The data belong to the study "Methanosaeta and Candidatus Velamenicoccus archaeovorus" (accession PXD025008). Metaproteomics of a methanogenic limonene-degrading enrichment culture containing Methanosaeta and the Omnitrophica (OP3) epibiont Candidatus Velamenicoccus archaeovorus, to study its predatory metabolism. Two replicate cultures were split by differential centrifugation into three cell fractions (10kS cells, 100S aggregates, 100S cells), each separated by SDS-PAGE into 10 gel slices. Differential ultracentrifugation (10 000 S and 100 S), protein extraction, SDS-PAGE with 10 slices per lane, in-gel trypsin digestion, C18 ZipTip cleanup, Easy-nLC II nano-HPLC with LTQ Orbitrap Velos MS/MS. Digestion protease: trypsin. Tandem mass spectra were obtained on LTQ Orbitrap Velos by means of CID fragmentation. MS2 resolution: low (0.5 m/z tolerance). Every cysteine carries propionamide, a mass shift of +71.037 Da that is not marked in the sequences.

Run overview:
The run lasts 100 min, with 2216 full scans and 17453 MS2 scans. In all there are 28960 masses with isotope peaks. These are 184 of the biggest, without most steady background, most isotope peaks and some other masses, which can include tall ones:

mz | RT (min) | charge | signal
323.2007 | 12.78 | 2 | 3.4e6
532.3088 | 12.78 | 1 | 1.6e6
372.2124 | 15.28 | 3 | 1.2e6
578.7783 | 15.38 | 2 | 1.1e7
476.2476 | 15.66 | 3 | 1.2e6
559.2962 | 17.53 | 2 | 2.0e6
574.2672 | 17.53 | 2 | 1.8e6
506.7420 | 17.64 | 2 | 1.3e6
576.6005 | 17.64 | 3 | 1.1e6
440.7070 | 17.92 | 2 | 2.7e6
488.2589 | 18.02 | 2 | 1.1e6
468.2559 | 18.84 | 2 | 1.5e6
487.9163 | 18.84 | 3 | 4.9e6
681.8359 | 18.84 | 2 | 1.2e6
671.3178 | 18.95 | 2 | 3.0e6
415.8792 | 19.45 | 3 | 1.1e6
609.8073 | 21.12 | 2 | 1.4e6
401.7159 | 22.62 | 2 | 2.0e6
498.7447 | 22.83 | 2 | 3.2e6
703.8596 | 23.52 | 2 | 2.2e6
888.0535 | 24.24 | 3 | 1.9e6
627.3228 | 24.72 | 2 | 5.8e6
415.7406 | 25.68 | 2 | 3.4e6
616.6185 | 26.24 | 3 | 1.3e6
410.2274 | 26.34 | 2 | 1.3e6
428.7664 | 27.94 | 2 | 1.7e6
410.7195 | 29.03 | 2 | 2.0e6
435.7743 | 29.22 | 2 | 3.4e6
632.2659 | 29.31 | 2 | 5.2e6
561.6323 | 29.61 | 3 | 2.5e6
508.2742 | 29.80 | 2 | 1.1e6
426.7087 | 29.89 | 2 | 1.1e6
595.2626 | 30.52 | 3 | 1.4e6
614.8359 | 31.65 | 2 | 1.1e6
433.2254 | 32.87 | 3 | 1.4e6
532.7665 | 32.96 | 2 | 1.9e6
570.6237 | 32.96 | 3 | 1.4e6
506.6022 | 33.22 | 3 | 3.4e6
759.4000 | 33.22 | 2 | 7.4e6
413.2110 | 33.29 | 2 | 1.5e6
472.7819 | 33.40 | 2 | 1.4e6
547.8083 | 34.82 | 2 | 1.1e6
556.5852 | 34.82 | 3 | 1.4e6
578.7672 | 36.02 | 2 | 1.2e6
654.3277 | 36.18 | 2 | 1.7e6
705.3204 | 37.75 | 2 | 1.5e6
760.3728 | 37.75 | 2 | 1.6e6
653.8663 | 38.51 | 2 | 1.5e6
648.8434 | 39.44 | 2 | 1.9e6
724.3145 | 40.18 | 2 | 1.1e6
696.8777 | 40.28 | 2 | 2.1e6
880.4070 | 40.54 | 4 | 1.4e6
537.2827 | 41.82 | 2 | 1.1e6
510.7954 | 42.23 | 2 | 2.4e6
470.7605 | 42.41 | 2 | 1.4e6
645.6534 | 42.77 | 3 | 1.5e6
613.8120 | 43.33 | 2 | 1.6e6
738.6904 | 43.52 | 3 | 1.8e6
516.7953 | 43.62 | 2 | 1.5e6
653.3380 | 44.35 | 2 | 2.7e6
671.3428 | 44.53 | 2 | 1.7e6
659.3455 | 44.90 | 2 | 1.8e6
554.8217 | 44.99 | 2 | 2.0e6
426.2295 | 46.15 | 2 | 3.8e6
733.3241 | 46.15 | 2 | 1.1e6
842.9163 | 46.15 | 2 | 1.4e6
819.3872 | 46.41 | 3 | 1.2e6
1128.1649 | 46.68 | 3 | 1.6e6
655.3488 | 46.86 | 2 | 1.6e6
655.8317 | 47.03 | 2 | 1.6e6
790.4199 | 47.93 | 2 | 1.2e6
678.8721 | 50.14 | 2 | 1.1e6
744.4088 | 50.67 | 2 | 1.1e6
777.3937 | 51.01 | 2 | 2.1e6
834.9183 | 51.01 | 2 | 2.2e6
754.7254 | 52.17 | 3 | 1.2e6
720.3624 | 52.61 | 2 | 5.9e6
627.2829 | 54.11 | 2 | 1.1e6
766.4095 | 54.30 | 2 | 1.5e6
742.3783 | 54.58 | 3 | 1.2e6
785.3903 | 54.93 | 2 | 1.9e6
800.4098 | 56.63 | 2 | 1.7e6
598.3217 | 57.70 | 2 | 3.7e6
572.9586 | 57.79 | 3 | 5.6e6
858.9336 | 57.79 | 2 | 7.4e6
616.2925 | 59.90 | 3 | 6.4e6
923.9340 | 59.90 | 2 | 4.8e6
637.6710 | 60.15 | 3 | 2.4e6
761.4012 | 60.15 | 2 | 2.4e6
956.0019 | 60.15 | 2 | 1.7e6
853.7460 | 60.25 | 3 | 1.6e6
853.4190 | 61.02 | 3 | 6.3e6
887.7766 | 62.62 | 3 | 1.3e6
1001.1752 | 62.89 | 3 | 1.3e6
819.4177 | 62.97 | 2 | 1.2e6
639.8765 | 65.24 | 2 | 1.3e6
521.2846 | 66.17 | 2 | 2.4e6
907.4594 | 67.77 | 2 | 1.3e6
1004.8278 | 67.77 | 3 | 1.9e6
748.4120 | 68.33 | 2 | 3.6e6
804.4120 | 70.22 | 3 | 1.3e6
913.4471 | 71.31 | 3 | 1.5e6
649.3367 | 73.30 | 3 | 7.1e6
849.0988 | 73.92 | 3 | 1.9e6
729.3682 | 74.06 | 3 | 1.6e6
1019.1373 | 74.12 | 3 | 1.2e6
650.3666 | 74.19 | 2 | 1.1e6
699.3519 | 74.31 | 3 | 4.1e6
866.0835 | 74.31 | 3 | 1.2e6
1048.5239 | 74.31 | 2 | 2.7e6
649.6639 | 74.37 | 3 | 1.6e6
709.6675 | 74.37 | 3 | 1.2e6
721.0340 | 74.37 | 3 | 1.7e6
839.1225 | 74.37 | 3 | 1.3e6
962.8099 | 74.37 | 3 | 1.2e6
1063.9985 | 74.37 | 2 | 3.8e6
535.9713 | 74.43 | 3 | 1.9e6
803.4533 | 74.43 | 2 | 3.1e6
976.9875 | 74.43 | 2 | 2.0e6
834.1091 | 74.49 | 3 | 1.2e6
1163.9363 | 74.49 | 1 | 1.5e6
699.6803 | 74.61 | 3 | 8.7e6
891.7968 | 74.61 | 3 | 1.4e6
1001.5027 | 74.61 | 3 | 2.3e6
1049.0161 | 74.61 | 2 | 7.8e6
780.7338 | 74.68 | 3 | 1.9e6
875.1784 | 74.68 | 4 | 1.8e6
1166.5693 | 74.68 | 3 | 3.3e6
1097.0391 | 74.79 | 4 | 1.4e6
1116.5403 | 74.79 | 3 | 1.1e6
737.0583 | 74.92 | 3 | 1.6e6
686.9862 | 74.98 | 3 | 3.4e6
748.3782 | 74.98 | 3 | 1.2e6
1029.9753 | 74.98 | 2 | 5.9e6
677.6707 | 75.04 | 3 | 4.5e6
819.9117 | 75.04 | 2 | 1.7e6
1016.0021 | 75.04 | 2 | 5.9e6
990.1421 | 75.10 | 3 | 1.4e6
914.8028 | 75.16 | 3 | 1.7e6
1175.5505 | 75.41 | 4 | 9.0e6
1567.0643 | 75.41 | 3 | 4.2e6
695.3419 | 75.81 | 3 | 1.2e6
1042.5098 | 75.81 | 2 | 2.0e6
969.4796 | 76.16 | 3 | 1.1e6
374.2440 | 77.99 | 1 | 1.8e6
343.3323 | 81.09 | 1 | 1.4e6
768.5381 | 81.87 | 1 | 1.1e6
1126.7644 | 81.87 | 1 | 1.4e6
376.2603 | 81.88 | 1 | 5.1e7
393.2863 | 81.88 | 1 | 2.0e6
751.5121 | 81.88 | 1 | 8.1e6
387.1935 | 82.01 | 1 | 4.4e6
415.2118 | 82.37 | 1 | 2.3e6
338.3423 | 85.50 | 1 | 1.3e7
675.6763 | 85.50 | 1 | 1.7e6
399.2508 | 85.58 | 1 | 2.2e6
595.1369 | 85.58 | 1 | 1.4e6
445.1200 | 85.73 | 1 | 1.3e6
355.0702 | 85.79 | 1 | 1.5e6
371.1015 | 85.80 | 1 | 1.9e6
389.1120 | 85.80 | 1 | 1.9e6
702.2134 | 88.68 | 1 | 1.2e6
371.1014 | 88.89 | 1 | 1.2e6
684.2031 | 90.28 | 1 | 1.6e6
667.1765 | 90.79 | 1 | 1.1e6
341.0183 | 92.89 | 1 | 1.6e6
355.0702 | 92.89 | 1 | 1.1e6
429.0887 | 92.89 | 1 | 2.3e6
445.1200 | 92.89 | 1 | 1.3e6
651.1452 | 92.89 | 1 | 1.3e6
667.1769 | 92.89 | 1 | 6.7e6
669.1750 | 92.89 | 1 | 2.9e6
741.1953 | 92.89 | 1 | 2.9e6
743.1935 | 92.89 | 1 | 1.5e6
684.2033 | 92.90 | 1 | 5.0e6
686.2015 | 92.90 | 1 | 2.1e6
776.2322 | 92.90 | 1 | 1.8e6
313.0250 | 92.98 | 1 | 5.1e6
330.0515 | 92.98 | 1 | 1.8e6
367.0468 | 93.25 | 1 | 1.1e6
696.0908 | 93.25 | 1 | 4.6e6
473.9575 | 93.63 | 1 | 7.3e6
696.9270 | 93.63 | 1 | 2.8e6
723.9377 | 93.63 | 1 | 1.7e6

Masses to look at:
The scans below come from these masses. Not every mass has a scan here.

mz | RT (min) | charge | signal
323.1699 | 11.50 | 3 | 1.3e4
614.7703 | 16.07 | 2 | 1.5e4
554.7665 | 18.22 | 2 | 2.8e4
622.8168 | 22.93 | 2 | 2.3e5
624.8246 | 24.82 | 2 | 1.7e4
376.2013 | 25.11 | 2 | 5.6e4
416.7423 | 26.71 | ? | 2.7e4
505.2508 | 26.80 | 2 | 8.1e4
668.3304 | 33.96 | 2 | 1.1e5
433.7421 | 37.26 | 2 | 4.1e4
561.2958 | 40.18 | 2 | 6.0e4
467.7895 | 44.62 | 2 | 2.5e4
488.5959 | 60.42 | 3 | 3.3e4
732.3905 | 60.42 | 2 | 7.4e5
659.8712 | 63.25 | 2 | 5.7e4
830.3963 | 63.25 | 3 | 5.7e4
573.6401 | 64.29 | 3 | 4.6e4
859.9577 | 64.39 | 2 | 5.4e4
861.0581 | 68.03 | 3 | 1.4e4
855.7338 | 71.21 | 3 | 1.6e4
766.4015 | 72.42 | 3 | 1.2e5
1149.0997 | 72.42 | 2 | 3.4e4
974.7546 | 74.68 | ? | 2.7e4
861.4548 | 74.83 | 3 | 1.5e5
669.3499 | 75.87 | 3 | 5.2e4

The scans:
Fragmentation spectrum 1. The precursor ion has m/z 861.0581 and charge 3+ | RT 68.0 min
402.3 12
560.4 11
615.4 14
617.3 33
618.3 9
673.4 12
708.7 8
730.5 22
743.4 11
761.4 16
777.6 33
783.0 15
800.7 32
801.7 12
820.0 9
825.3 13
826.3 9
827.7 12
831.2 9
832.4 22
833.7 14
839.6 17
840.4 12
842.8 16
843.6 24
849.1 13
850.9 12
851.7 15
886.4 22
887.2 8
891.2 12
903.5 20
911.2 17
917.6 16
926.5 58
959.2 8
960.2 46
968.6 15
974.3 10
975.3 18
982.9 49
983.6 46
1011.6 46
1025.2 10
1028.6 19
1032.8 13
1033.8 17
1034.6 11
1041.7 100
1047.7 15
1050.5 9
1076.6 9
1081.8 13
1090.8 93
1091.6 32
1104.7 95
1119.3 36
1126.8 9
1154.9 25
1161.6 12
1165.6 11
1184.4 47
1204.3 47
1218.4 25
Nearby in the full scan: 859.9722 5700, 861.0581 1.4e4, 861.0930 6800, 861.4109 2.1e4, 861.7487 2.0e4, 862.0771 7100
Leading candidate: NHSVQM(+15.99)VDTPGYADFAADMLGAVR
Posterior probability: 0.90
Peak identities:
  402.3 y4
  761.4 y7
  832.4 y8
  903.5 y9
  1050.5 y10
  777.6 y15(2+)
  1028.6 b9
  673.4 b12(2+)
  708.7 b13(2+)
  911.2 b17(2+)
  968.6 b18(2+)
  1090.8 b20(2+)
  1119.3 b21(2+)
  1204.3 b23(2+)
  743.4 y7-18
  1165.6 y11 or y22(2+)

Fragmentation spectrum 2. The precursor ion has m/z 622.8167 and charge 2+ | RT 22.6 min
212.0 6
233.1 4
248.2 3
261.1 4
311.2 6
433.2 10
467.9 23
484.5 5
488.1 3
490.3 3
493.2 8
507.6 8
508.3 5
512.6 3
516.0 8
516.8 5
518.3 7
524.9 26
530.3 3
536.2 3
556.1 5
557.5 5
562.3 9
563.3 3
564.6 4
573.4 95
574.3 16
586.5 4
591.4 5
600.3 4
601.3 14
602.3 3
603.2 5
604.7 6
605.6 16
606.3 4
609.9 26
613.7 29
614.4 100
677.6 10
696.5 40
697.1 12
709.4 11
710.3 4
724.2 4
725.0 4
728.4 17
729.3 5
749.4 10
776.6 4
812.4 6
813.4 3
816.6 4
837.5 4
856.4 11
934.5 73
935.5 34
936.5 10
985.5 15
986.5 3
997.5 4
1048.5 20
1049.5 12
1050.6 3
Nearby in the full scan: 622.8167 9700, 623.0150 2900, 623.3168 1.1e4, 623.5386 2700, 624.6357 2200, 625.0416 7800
Leading candidate: VPNPQFEGQTK
Posterior probability: 0.99
Peak identities:
  248.2 y2
  433.2 y4
  562.3 y5
  709.4 y6
  837.5 y7
  934.5 y8
  467.9 y8(2+)
  1048.5 y9
  524.9 y9(2+)
  573.4 y10(2+)
  311.2 b3
  536.2 b5
  812.4 b7
  997.5 b9
  518.3 b5-18
  508.3 a5
  613.7 precursor-18(2+)
  563.3 y5 13C
  710.3 y6 13C
  813.4 b7 13C
  935.5 y8 13C
  1049.5 y9 13C

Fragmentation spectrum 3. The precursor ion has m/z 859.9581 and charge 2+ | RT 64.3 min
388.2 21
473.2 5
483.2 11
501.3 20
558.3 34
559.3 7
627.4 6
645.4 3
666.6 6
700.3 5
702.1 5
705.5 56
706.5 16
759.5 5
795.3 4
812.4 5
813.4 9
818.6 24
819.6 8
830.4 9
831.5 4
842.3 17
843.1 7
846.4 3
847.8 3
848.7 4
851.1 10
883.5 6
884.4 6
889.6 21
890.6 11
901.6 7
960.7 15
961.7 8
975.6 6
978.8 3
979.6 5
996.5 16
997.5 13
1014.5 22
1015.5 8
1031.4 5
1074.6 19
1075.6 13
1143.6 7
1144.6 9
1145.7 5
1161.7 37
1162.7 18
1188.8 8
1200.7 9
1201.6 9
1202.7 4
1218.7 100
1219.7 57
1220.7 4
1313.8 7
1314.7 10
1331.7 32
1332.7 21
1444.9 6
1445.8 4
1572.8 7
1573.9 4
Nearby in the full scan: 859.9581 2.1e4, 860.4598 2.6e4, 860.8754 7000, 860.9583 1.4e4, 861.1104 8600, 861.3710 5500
Leading candidate: GGSDAIGSNAAIFGILQK
Posterior probability: 0.99
Peak identities:
  558.3 y5
  705.5 y6
  818.6 y7
  889.6 y8
  960.7 y9
  1074.6 y10
  1161.7 y11
  1218.7 y12
  1331.7 y13
  702.1 y14(2+)
  501.3 b6
  645.4 b8
  830.4 b10
  901.6 b11
  1014.5 b12
  1444.9 b16
  1572.8 b17
  483.2 b6-18
  627.4 b8-18
  812.4 b10-18
  813.4 b10-17
  883.5 b11-18
  884.4 b11-17
  996.5 b12-18
  1144.6 b13-17
  1314.7 b15-17
  473.2 a6
  388.2 y3 or b5
  1200.7 y12-18 or b14-18
  851.1 precursor-18(2+)
  559.3 y5 13C
  706.5 y6 13C
  819.6 y7 13C
  890.6 y8 13C
  961.7 y9 13C
  1015.5 b12 13C
  1075.6 y10 13C
  1145.7 b13-17 13C
  1162.7 y11 13C
  1219.7 y12 13C
  1332.7 y13 13C
  1445.8 b16 13C
  1573.9 b17 13C

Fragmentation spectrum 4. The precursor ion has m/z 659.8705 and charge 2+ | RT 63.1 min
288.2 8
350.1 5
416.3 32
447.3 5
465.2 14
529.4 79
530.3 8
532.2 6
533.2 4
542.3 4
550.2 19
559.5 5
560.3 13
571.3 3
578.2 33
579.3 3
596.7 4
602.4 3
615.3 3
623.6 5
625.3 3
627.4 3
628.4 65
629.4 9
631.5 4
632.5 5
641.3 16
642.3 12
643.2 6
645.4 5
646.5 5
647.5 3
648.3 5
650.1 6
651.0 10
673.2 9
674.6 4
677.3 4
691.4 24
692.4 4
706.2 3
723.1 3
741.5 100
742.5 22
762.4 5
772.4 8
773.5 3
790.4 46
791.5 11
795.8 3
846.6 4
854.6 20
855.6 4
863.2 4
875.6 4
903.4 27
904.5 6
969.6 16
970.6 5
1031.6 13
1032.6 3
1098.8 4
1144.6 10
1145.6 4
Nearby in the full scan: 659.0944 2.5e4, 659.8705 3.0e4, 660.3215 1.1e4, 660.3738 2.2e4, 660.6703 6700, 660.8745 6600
Leading candidate: YGEDILVLQIR
Posterior probability: 0.99
Peak identities:
  288.2 y2
  416.3 y3
  529.4 y4
  628.4 y5
  741.5 y6
  854.6 y7
  969.6 y8
  1098.8 y9
  350.1 b3
  465.2 b4
  578.2 b5
  691.4 b6
  790.4 b7
  903.4 b8
  1031.6 b9
  1144.6 b10
  447.3 b4-18
  560.3 b5-18
  772.4 b7-18
  762.4 a7
  550.2 y9(2+) or a5
  651.0 precursor-18(2+)
  530.3 y4 13C
  579.3 b5 13C
  629.4 y5 13C
  692.4 b6 13C
  742.5 y6 13C
  773.5 b7-18 13C
  791.5 b7 13C
  855.6 y7 13C
  904.5 b8 13C
  970.6 y8 13C
  1032.6 b9 13C
  1145.6 b10 13C

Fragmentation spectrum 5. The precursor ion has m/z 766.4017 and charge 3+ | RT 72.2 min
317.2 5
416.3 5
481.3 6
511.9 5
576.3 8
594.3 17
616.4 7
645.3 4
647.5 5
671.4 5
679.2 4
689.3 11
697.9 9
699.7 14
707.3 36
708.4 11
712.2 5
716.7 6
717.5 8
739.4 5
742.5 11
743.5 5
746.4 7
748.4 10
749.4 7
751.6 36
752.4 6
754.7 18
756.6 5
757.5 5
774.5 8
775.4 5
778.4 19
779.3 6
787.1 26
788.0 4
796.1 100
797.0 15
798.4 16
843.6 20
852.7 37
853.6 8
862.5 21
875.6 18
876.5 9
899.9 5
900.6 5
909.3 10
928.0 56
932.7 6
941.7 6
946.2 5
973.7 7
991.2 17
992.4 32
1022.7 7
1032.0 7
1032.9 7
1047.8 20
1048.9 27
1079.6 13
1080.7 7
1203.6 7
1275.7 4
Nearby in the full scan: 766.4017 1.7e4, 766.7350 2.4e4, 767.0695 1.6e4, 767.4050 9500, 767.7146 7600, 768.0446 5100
Leading candidate: STYEIIAPEDVGFTGTSLVLGK
Posterior probability: 0.99
Peak identities:
  317.2 y3
  416.3 y4
  616.4 y6
  717.5 y7
  774.5 y8
  875.6 y9
  1022.7 y10
  511.9 y10(2+)
  1079.6 y11
  647.5 y13(2+)
  796.1 y16(2+)
  852.7 y17(2+)
  909.3 y18(2+)
  973.7 y19(2+)
  481.3 b4
  594.3 b5
  707.3 b6
  778.4 b7
  1275.7 b12
  941.7 b18(2+)
  991.2 b19(2+)
  1047.8 b20(2+)
  751.6 y15-18(2+)
  787.1 y16-18(2+)
  843.6 y17-18(2+)
  576.3 b5-18
  689.3 b6-18
  708.4 b6 13C
  779.3 b7 13C
  876.5 y9 13C
  1080.7 y11 13C

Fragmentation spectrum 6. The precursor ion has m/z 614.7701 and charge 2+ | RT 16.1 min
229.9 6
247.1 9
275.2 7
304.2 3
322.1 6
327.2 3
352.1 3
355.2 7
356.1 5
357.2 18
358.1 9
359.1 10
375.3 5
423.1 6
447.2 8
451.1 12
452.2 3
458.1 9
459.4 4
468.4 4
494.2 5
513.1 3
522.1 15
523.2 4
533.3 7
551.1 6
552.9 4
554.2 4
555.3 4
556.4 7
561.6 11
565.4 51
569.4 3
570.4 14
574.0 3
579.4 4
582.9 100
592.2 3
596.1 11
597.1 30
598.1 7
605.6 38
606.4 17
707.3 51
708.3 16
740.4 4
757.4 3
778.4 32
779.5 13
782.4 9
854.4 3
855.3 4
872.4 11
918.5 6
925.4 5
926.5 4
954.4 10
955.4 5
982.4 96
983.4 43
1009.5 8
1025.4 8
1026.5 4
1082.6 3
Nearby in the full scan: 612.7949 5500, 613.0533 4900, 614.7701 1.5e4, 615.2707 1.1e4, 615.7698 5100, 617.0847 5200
Leading candidate: VM(+15.99)GM(+15.99)APYGDAGK
Posterior probability: 0.99
Peak identities:
  275.2 y3
  447.2 y5
  707.3 y7
  778.4 y8
  925.4 y9
  982.4 y10
  565.4 y11(2+)
  247.1 b2
  304.2 b3
  451.1 b4
  522.1 b5
  782.4 b7
  954.4 b9
  1025.4 b10
  592.2 y6-18
  423.1 a4
  494.2 a5
  605.6 precursor-18(2+)
  452.2 b4 13C
  523.2 b5 13C
  708.3 y7 13C
  779.5 y8 13C
  955.4 b9 13C
  983.4 y10 13C
  1026.5 b10 13C

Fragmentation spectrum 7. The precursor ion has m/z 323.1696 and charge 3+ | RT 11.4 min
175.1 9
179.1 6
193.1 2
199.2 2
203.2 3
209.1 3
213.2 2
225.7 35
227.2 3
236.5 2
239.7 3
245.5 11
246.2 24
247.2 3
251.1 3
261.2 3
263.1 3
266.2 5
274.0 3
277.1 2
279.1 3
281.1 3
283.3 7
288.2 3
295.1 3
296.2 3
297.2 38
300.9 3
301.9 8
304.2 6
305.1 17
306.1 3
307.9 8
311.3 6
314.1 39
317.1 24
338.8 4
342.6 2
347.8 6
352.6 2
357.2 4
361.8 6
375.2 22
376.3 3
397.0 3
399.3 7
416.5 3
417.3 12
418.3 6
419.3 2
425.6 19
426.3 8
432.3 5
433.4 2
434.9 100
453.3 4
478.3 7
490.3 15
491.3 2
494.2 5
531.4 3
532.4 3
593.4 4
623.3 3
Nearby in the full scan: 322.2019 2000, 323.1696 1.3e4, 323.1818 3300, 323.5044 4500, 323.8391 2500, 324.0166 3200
Leading candidate: VAHGLDEAR
Posterior probability: 0.99
Peak identities:
  175.1 y1
  246.2 y2
  375.2 y3
  490.3 y4
  245.5 y4(2+)
  434.9 y8(2+)
  478.3 b5
  593.4 b6
  297.2 b6(2+)
  357.2 y3-18
  317.1 precursor-18(3+)
  376.3 y3 13C
  491.3 y4 13C

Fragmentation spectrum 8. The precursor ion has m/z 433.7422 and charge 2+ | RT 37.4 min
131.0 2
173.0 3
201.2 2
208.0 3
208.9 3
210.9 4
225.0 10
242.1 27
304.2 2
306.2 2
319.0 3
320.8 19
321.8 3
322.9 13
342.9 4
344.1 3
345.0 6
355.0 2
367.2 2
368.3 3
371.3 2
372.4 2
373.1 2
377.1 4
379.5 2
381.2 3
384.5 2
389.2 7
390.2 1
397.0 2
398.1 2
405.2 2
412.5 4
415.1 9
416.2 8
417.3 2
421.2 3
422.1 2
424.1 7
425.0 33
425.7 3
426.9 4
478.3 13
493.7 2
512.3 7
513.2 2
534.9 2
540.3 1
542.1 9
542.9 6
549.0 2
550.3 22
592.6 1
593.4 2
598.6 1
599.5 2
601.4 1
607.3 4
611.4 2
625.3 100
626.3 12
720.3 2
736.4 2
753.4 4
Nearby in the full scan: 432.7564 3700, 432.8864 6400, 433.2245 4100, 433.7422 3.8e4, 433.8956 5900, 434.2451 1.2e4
Leading candidate: LQFPAYK
Posterior probability: 0.95
Peak identities:
  381.2 y3
  478.3 y4
  625.3 y5
  753.4 y6
  377.1 y6(2+)
  242.1 b2
  389.2 b3
  607.3 y5-18
  736.4 y6-17
  225.0 b2-17
  425.0 precursor-18(2+)
  390.2 b3 13C
  626.3 y5 13C

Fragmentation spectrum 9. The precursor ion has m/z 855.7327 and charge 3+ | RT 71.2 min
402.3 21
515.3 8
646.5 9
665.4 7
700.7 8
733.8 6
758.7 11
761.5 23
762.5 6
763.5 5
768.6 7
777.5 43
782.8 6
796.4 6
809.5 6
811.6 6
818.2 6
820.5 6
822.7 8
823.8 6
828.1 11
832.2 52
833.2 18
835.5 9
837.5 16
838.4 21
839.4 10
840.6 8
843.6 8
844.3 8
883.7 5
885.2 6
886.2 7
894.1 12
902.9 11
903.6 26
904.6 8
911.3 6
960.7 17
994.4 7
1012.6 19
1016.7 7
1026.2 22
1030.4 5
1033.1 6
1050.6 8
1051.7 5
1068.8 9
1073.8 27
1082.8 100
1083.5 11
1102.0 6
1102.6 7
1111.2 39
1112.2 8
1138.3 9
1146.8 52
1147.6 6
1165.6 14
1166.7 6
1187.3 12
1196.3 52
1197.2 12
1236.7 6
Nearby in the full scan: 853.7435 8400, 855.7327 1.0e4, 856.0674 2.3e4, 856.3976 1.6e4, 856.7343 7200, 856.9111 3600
Relative to scan 1, this peptide measures about 15.98 Da lighter. Recurring here: that scan's y4, y7, y9, y10 and y15(2+). Shifted by that mass, divided by the ion's charge: scan 1's b9 to 1012.6, b12(2+) to 665.4, b17(2+) to 902.9, b18(2+) to 960.7, b20(2+) to 1082.8.
Leading candidate: NHSVQMVDTPGYADFAADMLGAVR
Posterior probability: 0.99
Peak identities:
  402.3 y4
  515.3 y5
  646.5 y6
  761.5 y7
  903.6 y9
  1050.6 y10
  1165.6 y11
  1236.7 y12
  777.5 y15(2+)
  828.1 y16(2+)
  796.4 b7
  1012.6 b9
  665.4 b12(2+)
  758.7 b14(2+)
  832.2 b15(2+)
  902.9 b17(2+)
  960.7 b18(2+)
  1026.2 b19(2+)
  1082.8 b20(2+)
  1111.2 b21(2+)
  1146.8 b22(2+)
  1196.3 b23(2+)
  994.4 b9-18
  894.1 b17-18(2+)
  1187.3 b23-18(2+)
  700.7 y13(2+) or b13(2+)
  762.5 y7 13C
  904.6 y9 13C
  1051.7 y10 13C

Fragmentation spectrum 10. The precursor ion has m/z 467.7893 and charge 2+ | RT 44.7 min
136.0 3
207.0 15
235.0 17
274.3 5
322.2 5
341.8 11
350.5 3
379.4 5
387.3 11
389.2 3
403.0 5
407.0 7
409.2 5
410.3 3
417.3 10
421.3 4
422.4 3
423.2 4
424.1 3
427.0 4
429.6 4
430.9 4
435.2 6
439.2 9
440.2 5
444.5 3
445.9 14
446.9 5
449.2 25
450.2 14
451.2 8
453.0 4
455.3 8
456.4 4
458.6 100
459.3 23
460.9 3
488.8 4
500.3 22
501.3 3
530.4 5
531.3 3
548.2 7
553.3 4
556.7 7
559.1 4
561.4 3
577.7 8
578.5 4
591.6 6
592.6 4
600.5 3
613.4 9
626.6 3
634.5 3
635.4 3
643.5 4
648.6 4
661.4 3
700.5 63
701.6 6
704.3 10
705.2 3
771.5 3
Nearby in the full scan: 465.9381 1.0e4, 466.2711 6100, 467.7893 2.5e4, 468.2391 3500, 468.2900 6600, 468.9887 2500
Leading candidate: YASILLVR
Posterior probability: 0.99
Peak identities:
  274.3 y2
  387.3 y3
  500.3 y4
  613.4 y5
  700.5 y6
  771.5 y7
  235.0 b2
  322.2 b3
  435.2 b4
  548.2 b5
  661.4 b6
  341.8 y6-18(2+)
  417.3 b4-18
  207.0 a2
  458.6 precursor-18(2+)
  501.3 y4 13C
  701.6 y6 13C

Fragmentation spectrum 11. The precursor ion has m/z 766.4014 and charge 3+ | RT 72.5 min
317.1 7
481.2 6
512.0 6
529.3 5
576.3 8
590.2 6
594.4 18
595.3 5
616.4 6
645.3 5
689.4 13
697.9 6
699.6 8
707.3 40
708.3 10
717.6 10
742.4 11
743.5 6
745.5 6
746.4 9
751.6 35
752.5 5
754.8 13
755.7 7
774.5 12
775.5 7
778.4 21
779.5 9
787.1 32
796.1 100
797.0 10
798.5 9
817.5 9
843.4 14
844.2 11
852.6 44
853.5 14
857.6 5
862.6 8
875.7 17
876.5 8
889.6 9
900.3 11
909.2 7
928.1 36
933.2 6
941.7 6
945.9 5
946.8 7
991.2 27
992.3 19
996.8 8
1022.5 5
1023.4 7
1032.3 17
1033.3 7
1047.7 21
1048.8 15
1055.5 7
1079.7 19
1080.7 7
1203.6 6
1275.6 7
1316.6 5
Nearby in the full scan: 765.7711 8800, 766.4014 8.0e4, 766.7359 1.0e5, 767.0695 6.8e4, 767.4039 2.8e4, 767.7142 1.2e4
Same precursor as scan 5 and at about the same time. Shared peaks include that scan's y7, y8, y10, y10(2+), y11, y16(2+), y17(2+) and y18(2+).
Leading candidate: STYEIIAPEDVGFTGTSLVLGK
Posterior probability: 0.99
Peak identities:
  317.1 y3
  529.3 y5
  616.4 y6
  717.6 y7
  774.5 y8
  1022.5 y10
  512.0 y10(2+)
  1079.7 y11
  590.2 y12(2+)
  796.1 y16(2+)
  852.6 y17(2+)
  909.2 y18(2+)
  1055.5 y20(2+)
  481.2 b4
  594.4 b5
  707.3 b6
  778.4 b7
  1275.6 b12
  941.7 b18(2+)
  991.2 b19(2+)
  1047.7 b20(2+)
  699.6 y7-18
  751.6 y15-18(2+)
  787.1 y16-18(2+)
  900.3 y18-18(2+)
  576.3 b5-18
  689.4 b6-18
  875.7 y9 or b8
  595.3 b5 13C
  708.3 b6 13C
  775.5 y8 13C
  779.5 b7 13C
  1080.7 y11 13C

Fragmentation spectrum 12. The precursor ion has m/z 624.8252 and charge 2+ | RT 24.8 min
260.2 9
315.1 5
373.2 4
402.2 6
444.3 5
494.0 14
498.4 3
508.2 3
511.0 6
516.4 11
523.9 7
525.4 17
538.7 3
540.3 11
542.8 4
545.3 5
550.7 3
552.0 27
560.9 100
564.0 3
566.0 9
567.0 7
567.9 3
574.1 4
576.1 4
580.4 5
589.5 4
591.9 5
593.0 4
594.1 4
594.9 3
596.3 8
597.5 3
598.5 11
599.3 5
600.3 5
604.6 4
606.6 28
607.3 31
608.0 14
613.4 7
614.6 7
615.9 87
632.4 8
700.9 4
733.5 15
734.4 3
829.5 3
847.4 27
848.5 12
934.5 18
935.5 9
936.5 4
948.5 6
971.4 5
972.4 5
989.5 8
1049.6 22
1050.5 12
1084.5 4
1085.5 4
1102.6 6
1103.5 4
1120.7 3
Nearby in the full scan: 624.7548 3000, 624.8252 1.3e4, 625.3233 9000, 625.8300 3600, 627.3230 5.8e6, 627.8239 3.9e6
Leading candidate: GAAN(+0.98)SNTSTAILK
Posterior probability: 0.98
Peak identities:
  260.2 y2
  373.2 y3
  444.3 y4
  545.3 y5
  632.4 y6
  733.5 y7
  847.4 y8
  934.5 y9
  1049.6 y10
  525.4 y10(2+)
  1120.7 y11
  560.9 y11(2+)
  596.3 y12(2+)
  315.1 b4
  402.2 b5
  989.5 b11
  829.5 y8-18
  552.0 y11-18(2+)
  971.4 b11-18
  1084.5 b12-18
  516.4 y10-18(2+) or b6
  615.9 precursor-18(2+)
  734.4 y7 13C
  848.5 y8 13C
  935.5 y9 13C
  1050.5 y10 13C

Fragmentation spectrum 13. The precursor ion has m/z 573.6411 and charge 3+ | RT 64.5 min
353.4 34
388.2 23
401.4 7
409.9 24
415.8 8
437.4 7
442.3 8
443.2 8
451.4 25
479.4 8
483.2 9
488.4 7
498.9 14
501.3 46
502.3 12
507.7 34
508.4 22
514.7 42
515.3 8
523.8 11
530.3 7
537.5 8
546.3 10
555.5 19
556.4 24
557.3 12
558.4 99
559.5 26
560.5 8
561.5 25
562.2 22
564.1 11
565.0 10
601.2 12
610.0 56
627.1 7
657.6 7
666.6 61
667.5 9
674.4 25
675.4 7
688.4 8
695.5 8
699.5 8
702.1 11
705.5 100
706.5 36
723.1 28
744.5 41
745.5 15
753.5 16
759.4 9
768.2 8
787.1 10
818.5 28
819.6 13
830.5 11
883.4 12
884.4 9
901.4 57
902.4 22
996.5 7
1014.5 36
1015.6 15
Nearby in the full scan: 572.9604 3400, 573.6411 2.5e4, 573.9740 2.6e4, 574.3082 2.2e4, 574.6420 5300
The same neutral mass as scan 3, at another charge and at about the same time. Recurring here: that scan's b10, b11, b12, y5, y6, y7 and y14(2+).
Leading candidate: GGSDAIGSNAAIFGILQK
Posterior probability: 0.99
Peak identities:
  388.2 y3
  558.4 y5
  705.5 y6
  353.4 y6(2+)
  818.5 y7
  409.9 y7(2+)
  702.1 y14(2+)
  759.4 b9
  830.5 b10
  415.8 b10(2+)
  901.4 b11
  451.4 b11(2+)
  1014.5 b12
  507.7 b12(2+)
  723.1 b16(2+)
  787.1 b17(2+)
  688.4 y6-17
  442.3 b11-18(2+)
  996.5 b12-18
  498.9 b12-18(2+)
  530.3 a7
  501.3 y4 or b6
  610.0 y12(2+) or b14(2+)
  666.6 y13(2+) or b15(2+)
  559.5 y5 13C
  706.5 y6 13C
  819.6 y7 13C
  902.4 b11 13C
  1015.6 b12 13C

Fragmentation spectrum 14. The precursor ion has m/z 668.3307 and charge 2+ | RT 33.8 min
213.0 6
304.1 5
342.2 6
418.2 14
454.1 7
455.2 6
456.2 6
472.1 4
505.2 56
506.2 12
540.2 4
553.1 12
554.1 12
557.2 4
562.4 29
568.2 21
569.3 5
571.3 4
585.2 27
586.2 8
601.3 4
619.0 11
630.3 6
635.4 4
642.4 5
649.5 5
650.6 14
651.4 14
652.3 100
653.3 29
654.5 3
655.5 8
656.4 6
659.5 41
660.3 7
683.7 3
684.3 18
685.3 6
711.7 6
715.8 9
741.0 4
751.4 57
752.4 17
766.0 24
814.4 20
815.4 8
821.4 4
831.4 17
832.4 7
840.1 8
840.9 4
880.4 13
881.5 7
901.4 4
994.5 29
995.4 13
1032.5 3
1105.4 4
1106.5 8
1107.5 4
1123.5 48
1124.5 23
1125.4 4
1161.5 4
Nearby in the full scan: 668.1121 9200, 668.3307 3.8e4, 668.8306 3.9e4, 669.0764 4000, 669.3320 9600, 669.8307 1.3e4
Leading candidate: VIENEVFSNER
Posterior probability: 0.99
Peak identities:
  304.1 y2
  418.2 y3
  505.2 y4
  652.3 y5
  751.4 y6
  880.4 y7
  994.5 y8
  1123.5 y9
  562.4 y9(2+)
  619.0 y10(2+)
  213.0 b2
  342.2 b3
  456.2 b4
  585.2 b5
  684.3 b6
  831.4 b7
  1032.5 b9
  1161.5 b10
  1105.4 y9-18
  1106.5 y9-17
  568.2 b5-17
  814.4 b7-17
  901.4 b8-17
  659.5 precursor-18(2+)
  506.2 y4 13C
  569.3 b5-17 13C
  586.2 b5 13C
  653.3 y5 13C
  685.3 b6 13C
  752.4 y6 13C
  815.4 b7-17 13C
  832.4 b7 13C
  881.5 y7 13C
  995.4 y8 13C
  1107.5 y9-17 13C
  1124.5 y9 13C

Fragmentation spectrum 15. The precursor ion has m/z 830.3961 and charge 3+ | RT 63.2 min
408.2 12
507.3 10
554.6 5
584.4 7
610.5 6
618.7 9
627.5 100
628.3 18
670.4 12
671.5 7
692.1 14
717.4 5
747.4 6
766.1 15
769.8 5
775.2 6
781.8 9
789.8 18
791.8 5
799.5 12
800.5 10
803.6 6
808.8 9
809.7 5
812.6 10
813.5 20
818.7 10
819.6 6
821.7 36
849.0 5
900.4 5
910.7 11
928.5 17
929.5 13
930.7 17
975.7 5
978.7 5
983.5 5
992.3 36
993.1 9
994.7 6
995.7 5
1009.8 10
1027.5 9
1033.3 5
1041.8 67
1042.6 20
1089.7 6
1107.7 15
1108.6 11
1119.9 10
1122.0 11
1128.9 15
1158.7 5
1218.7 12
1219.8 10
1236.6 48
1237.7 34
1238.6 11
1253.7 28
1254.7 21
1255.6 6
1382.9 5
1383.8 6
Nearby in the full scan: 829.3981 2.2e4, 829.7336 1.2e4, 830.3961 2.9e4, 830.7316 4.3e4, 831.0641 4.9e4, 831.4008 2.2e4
Leading candidate: LSGTIGTYSNIEPEVEEYVCSK
Posterior probability: 0.99
Peak identities:
  408.2 y3
  507.3 y4
  670.4 y5
  799.5 y6
  928.5 y7
  1027.5 y8
  1253.7 y10
  627.5 y10(2+)
  692.1 y11(2+)
  849.0 y14(2+)
  930.7 y15(2+)
  1009.8 y17(2+)
  994.7 b10
  1107.7 b11
  554.6 b11(2+)
  1236.6 b12
  781.8 b15(2+)
  910.7 b17(2+)
  992.3 b18(2+)
  1041.8 b19(2+)
  1128.9 b20(2+)
  1089.7 b11-18
  1218.7 b12-18
  671.5 y5 13C
  1108.6 b11 13C
  1219.8 b12-18 13C
  1237.7 b12 13C
  1254.7 y10 13C

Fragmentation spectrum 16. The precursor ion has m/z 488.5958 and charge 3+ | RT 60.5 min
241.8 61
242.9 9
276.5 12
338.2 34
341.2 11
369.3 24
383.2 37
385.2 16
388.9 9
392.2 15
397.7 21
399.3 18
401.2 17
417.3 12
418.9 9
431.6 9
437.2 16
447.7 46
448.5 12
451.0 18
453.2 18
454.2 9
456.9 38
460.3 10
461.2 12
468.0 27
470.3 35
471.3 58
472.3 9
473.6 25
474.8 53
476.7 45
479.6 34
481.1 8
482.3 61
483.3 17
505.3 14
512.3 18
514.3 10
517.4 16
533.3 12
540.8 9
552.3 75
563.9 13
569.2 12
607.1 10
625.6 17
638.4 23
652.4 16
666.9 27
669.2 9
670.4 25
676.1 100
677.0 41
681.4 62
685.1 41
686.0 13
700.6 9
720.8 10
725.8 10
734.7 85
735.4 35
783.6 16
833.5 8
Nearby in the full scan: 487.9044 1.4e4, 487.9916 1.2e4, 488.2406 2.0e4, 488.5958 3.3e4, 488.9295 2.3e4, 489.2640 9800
Leading candidate: IGVELGTLEDVYR
Posterior probability: 0.99
Peak identities:
  338.2 y2
  437.2 y3
  552.3 y4
  681.4 y5
  397.7 y6(2+)
  476.7 y8(2+)
  533.3 y9(2+)
  676.1 y12(2+)
  399.3 b4
  512.3 b5
  670.4 b7
  783.6 b8
  392.2 b8(2+)
  456.9 b9(2+)
  514.3 b10(2+)
  563.9 b11(2+)
  383.2 b8-18(2+)

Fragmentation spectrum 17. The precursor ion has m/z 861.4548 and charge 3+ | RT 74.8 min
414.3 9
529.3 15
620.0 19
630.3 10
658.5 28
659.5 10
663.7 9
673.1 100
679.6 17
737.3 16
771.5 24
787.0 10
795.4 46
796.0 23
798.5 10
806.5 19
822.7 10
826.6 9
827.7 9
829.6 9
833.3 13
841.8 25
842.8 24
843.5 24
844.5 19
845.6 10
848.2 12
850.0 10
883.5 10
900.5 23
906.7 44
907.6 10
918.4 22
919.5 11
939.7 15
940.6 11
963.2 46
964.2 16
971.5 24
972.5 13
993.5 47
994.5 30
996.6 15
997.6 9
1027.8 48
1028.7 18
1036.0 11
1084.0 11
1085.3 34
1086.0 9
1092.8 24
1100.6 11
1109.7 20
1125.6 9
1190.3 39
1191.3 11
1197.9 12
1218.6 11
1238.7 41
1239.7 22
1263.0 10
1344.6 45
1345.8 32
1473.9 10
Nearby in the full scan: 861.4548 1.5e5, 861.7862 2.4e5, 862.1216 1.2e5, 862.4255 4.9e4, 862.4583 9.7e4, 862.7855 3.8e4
Leading candidate: IHLLGEYIGLEPFEAEIEDPIGK
Posterior probability: 0.99
Peak identities:
  414.3 y4
  529.3 y5
  658.5 y6
  771.5 y7
  900.5 y8
  971.5 y9
  1100.6 y10
  1344.6 y12
  673.1 y12(2+)
  737.3 y13(2+)
  822.7 y15(2+)
  939.7 b8
  996.6 b9
  1109.7 b10
  1238.7 b11
  620.0 b11(2+)
  806.5 b14(2+)
  841.8 b15(2+)
  906.7 b16(2+)
  963.2 b17(2+)
  1027.8 b18(2+)
  1085.3 b19(2+)
  1190.3 b21(2+)
  1218.6 b22(2+)
  883.5 y8-17
  659.5 y6 13C
  940.6 b8 13C
  972.5 y9 13C
  997.6 b9 13C
  1239.7 b11 13C
  1345.8 y12 13C

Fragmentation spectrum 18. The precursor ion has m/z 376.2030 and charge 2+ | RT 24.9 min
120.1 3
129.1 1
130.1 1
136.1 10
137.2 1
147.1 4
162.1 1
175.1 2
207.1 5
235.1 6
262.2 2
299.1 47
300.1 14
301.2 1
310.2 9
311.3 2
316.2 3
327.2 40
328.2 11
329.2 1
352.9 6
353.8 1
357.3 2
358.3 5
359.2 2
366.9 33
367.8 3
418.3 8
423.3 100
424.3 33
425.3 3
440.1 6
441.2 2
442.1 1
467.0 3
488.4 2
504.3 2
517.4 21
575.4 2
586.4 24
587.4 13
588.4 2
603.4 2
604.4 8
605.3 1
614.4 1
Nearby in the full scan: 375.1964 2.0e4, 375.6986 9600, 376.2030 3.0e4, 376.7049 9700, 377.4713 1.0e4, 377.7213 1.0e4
Leading candidate: FSVGVDK
Posterior probability: 0.80
Runners-up: SFVGVDK (0.10)
Another sequence also explains some of the peaks.
Peak identities, taking the likeliest candidate:
  147.1 y1
  262.2 y2
  418.3 y4
  517.4 y5
  604.4 y6
  235.1 b2
  586.4 y6-18
  316.2 b3-18
  207.1 a2
  366.9 precursor-18(2+)

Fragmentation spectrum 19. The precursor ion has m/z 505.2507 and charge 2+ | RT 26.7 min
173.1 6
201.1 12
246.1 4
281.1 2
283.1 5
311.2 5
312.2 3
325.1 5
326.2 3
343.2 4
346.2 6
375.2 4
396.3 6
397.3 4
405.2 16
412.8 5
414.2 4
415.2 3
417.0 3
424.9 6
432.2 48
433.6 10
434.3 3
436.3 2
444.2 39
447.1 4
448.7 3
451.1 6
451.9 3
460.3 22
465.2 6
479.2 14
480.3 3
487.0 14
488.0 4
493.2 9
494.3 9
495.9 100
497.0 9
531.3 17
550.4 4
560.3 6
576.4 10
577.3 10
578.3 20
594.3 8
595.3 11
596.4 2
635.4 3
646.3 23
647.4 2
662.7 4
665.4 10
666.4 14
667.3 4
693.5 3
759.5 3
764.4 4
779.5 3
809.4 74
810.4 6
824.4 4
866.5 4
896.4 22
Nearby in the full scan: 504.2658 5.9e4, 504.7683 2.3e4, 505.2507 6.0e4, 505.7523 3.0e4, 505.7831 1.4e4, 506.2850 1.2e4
Leading candidate: ISYDVGEAR
Posterior probability: 0.99
Peak identities:
  246.1 y2
  375.2 y3
  432.2 y4
  531.3 y5
  646.3 y6
  809.4 y7
  405.2 y7(2+)
  896.4 y8
  448.7 y8(2+)
  201.1 b2
  479.2 b4
  578.3 b5
  635.4 b6
  764.4 b7
  414.2 y4-18
  346.2 b3-18
  560.3 b5-18
  173.1 a2
  495.9 precursor-18(2+)
  480.3 b4 13C
  647.4 y6 13C
  810.4 y7 13C

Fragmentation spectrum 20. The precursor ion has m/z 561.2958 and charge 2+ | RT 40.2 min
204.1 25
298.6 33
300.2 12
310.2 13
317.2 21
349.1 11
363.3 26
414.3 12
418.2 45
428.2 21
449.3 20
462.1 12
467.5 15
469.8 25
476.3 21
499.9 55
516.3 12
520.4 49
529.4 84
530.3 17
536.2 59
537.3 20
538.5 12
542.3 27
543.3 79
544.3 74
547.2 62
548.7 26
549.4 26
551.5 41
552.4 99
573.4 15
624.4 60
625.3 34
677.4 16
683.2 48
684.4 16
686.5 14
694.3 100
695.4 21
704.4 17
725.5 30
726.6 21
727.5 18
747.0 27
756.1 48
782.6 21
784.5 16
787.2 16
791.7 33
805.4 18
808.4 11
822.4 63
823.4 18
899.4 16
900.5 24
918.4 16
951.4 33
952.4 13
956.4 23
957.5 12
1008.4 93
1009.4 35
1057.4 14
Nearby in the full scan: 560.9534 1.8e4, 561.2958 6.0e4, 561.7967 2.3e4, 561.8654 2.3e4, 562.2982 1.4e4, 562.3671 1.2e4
Leading candidate: IGEQFETIGK
Posterior probability: 0.99
Peak identities:
  204.1 y2
  317.2 y3
  418.2 y4
  547.2 y5
  694.3 y6
  822.4 y7
  951.4 y8
  476.3 y8(2+)
  1008.4 y9
  428.2 b4
  704.4 b6
  918.4 b8
  300.2 b3 or y3-17
  805.4 b7 or y7-17
  552.4 precursor-18(2+)
  695.4 y6 13C
  823.4 y7 13C
  952.4 y8 13C
  1009.4 y9 13C

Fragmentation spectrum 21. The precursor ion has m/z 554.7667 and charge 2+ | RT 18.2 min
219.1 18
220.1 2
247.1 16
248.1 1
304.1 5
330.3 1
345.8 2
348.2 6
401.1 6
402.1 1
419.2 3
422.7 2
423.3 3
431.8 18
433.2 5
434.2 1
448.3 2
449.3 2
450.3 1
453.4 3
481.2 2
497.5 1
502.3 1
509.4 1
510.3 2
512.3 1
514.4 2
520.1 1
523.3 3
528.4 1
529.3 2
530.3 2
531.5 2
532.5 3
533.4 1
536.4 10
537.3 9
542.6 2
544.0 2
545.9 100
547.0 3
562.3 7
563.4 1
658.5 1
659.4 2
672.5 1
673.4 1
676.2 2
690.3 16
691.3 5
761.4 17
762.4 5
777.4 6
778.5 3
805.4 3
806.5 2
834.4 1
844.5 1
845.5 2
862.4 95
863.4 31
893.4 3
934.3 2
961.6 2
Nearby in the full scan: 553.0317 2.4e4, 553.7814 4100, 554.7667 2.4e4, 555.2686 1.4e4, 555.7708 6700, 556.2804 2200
Leading candidate: FVTAQEEER
Posterior probability: 0.99
Peak identities:
  304.1 y2
  433.2 y3
  562.3 y4
  690.3 y5
  761.4 y6
  862.4 y7
  431.8 y7(2+)
  961.6 y8
  247.1 b2
  348.2 b3
  419.2 b4
  676.2 b6
  805.4 b7
  934.3 b8
  529.3 b5-18
  219.1 a2
  777.4 a7
  545.9 precursor-18(2+)
  434.2 y3 13C
  563.4 y4 13C
  691.3 y5 13C
  762.4 y6 13C
  806.5 b7 13C
  863.4 y7 13C

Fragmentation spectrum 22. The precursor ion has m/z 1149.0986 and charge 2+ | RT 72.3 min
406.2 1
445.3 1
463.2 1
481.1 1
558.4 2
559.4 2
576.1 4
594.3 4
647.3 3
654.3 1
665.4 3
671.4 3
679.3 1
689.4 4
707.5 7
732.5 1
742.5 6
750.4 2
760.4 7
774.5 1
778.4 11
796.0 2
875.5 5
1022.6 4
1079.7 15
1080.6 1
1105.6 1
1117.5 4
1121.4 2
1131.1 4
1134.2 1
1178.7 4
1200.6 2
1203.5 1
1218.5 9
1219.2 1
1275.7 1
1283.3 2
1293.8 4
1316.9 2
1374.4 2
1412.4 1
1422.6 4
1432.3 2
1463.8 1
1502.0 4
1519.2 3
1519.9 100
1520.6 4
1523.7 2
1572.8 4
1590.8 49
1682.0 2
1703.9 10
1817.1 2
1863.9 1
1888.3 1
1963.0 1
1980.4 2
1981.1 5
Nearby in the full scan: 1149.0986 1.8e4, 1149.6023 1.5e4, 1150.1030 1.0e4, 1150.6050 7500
The same neutral mass as scan 11, at another charge and at about the same time. Recurring here: scan 11's b5, b6, b7, y8, y10 and y11.
Leading candidate: STYEIIAPEDVGFTGTSLVLGK
Posterior probability: 0.99
Peak identities:
  774.5 y8
  1022.6 y10
  1079.7 y11
  1178.7 y12
  1293.8 y13
  647.3 y13(2+)
  1519.9 y15
  1590.8 y16
  1703.9 y17
  594.3 b5
  707.5 b6
  778.4 b7
  1218.5 b11
  1422.6 b13
  1523.7 b14
  1981.1 b19
  1502.0 y15-18
  1572.8 y16-18
  463.2 b4-18
  576.1 b5-18
  689.4 b6-18
  1200.6 b11-18
  1863.9 b18-18
  1963.0 b19-18
  1080.6 y11 13C

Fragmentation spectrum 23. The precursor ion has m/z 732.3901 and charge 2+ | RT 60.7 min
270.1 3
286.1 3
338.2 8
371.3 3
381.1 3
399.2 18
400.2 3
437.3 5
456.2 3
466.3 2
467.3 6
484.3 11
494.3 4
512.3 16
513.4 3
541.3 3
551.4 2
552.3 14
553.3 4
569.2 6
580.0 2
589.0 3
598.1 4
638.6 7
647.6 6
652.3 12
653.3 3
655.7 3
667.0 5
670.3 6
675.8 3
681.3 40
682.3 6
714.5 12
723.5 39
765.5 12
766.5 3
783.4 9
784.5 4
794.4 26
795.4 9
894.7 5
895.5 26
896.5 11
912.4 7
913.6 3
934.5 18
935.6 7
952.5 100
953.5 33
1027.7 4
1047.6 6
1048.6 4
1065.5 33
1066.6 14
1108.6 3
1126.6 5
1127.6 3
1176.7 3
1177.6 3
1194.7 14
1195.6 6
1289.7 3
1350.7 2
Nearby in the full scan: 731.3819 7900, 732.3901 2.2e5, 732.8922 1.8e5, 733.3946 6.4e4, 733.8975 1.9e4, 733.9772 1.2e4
The same neutral mass as scan 16, in a different charge state and at about the same time. The peaks in common include scan 16's b4, b5, b7, b8, y2, y3, y4 and y5.
Leading candidate: IGVELGTLEDVYR
Posterior probability: 0.99
Peak identities:
  338.2 y2
  437.3 y3
  552.3 y4
  681.3 y5
  794.4 y6
  895.5 y7
  952.5 y8
  1065.5 y9
  1194.7 y10
  1350.7 y12
  270.1 b3
  399.2 b4
  512.3 b5
  569.2 b6
  670.3 b7
  783.4 b8
  912.4 b9
  1027.7 b10
  1126.6 b11
  1289.7 b12
  934.5 y8-18
  1047.6 y9-18
  1176.7 y10-18
  1177.6 y10-17
  381.1 b4-18
  494.3 b5-18
  551.4 b6-18
  652.3 b7-18
  765.5 b8-18
  1108.6 b11-18
  371.3 a4
  484.3 a5
  541.3 a6
  723.5 precursor-18(2+)
  400.2 b4 13C
  513.4 b5 13C
  553.3 y4 13C
  653.3 b7-18 13C
  682.3 y5 13C
  766.5 b8-18 13C
  784.5 b8 13C
  795.4 y6 13C
  896.5 y7 13C
  913.6 b9 13C
  935.6 y8-18 13C
  953.5 y8 13C
  1066.6 y9 13C
  1127.6 b11 13C
  1195.6 y10 13C

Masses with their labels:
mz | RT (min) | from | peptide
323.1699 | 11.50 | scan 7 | VAHGLDEAR
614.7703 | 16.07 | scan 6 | VM(+15.99)GM(+15.99)APYGDAGK
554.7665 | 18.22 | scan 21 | FVTAQEEER
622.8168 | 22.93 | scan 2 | VPNPQFEGQTK
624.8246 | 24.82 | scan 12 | GAAN(+0.98)SNTSTAILK
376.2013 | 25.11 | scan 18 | FSVGVDK (uncertain)
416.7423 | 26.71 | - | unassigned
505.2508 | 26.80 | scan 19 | ISYDVGEAR
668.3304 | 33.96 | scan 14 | VIENEVFSNER
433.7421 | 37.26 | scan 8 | LQFPAYK
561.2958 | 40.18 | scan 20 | IGEQFETIGK
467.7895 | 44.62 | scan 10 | YASILLVR
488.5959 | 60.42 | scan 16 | IGVELGTLEDVYR
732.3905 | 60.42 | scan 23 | IGVELGTLEDVYR
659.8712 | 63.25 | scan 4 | YGEDILVLQIR
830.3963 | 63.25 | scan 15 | LSGTIGTYSNIEPEVEEYVCSK
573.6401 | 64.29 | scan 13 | GGSDAIGSNAAIFGILQK
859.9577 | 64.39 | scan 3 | GGSDAIGSNAAIFGILQK
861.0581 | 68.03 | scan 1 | NHSVQM(+15.99)VDTPGYADFAADMLGAVR
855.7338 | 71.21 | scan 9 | NHSVQMVDTPGYADFAADMLGAVR
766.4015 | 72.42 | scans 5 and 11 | STYEIIAPEDVGFTGTSLVLGK
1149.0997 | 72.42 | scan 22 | STYEIIAPEDVGFTGTSLVLGK
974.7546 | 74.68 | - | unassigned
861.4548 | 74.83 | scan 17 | IHLLGEYIGLEPFEAEIEDPIGK
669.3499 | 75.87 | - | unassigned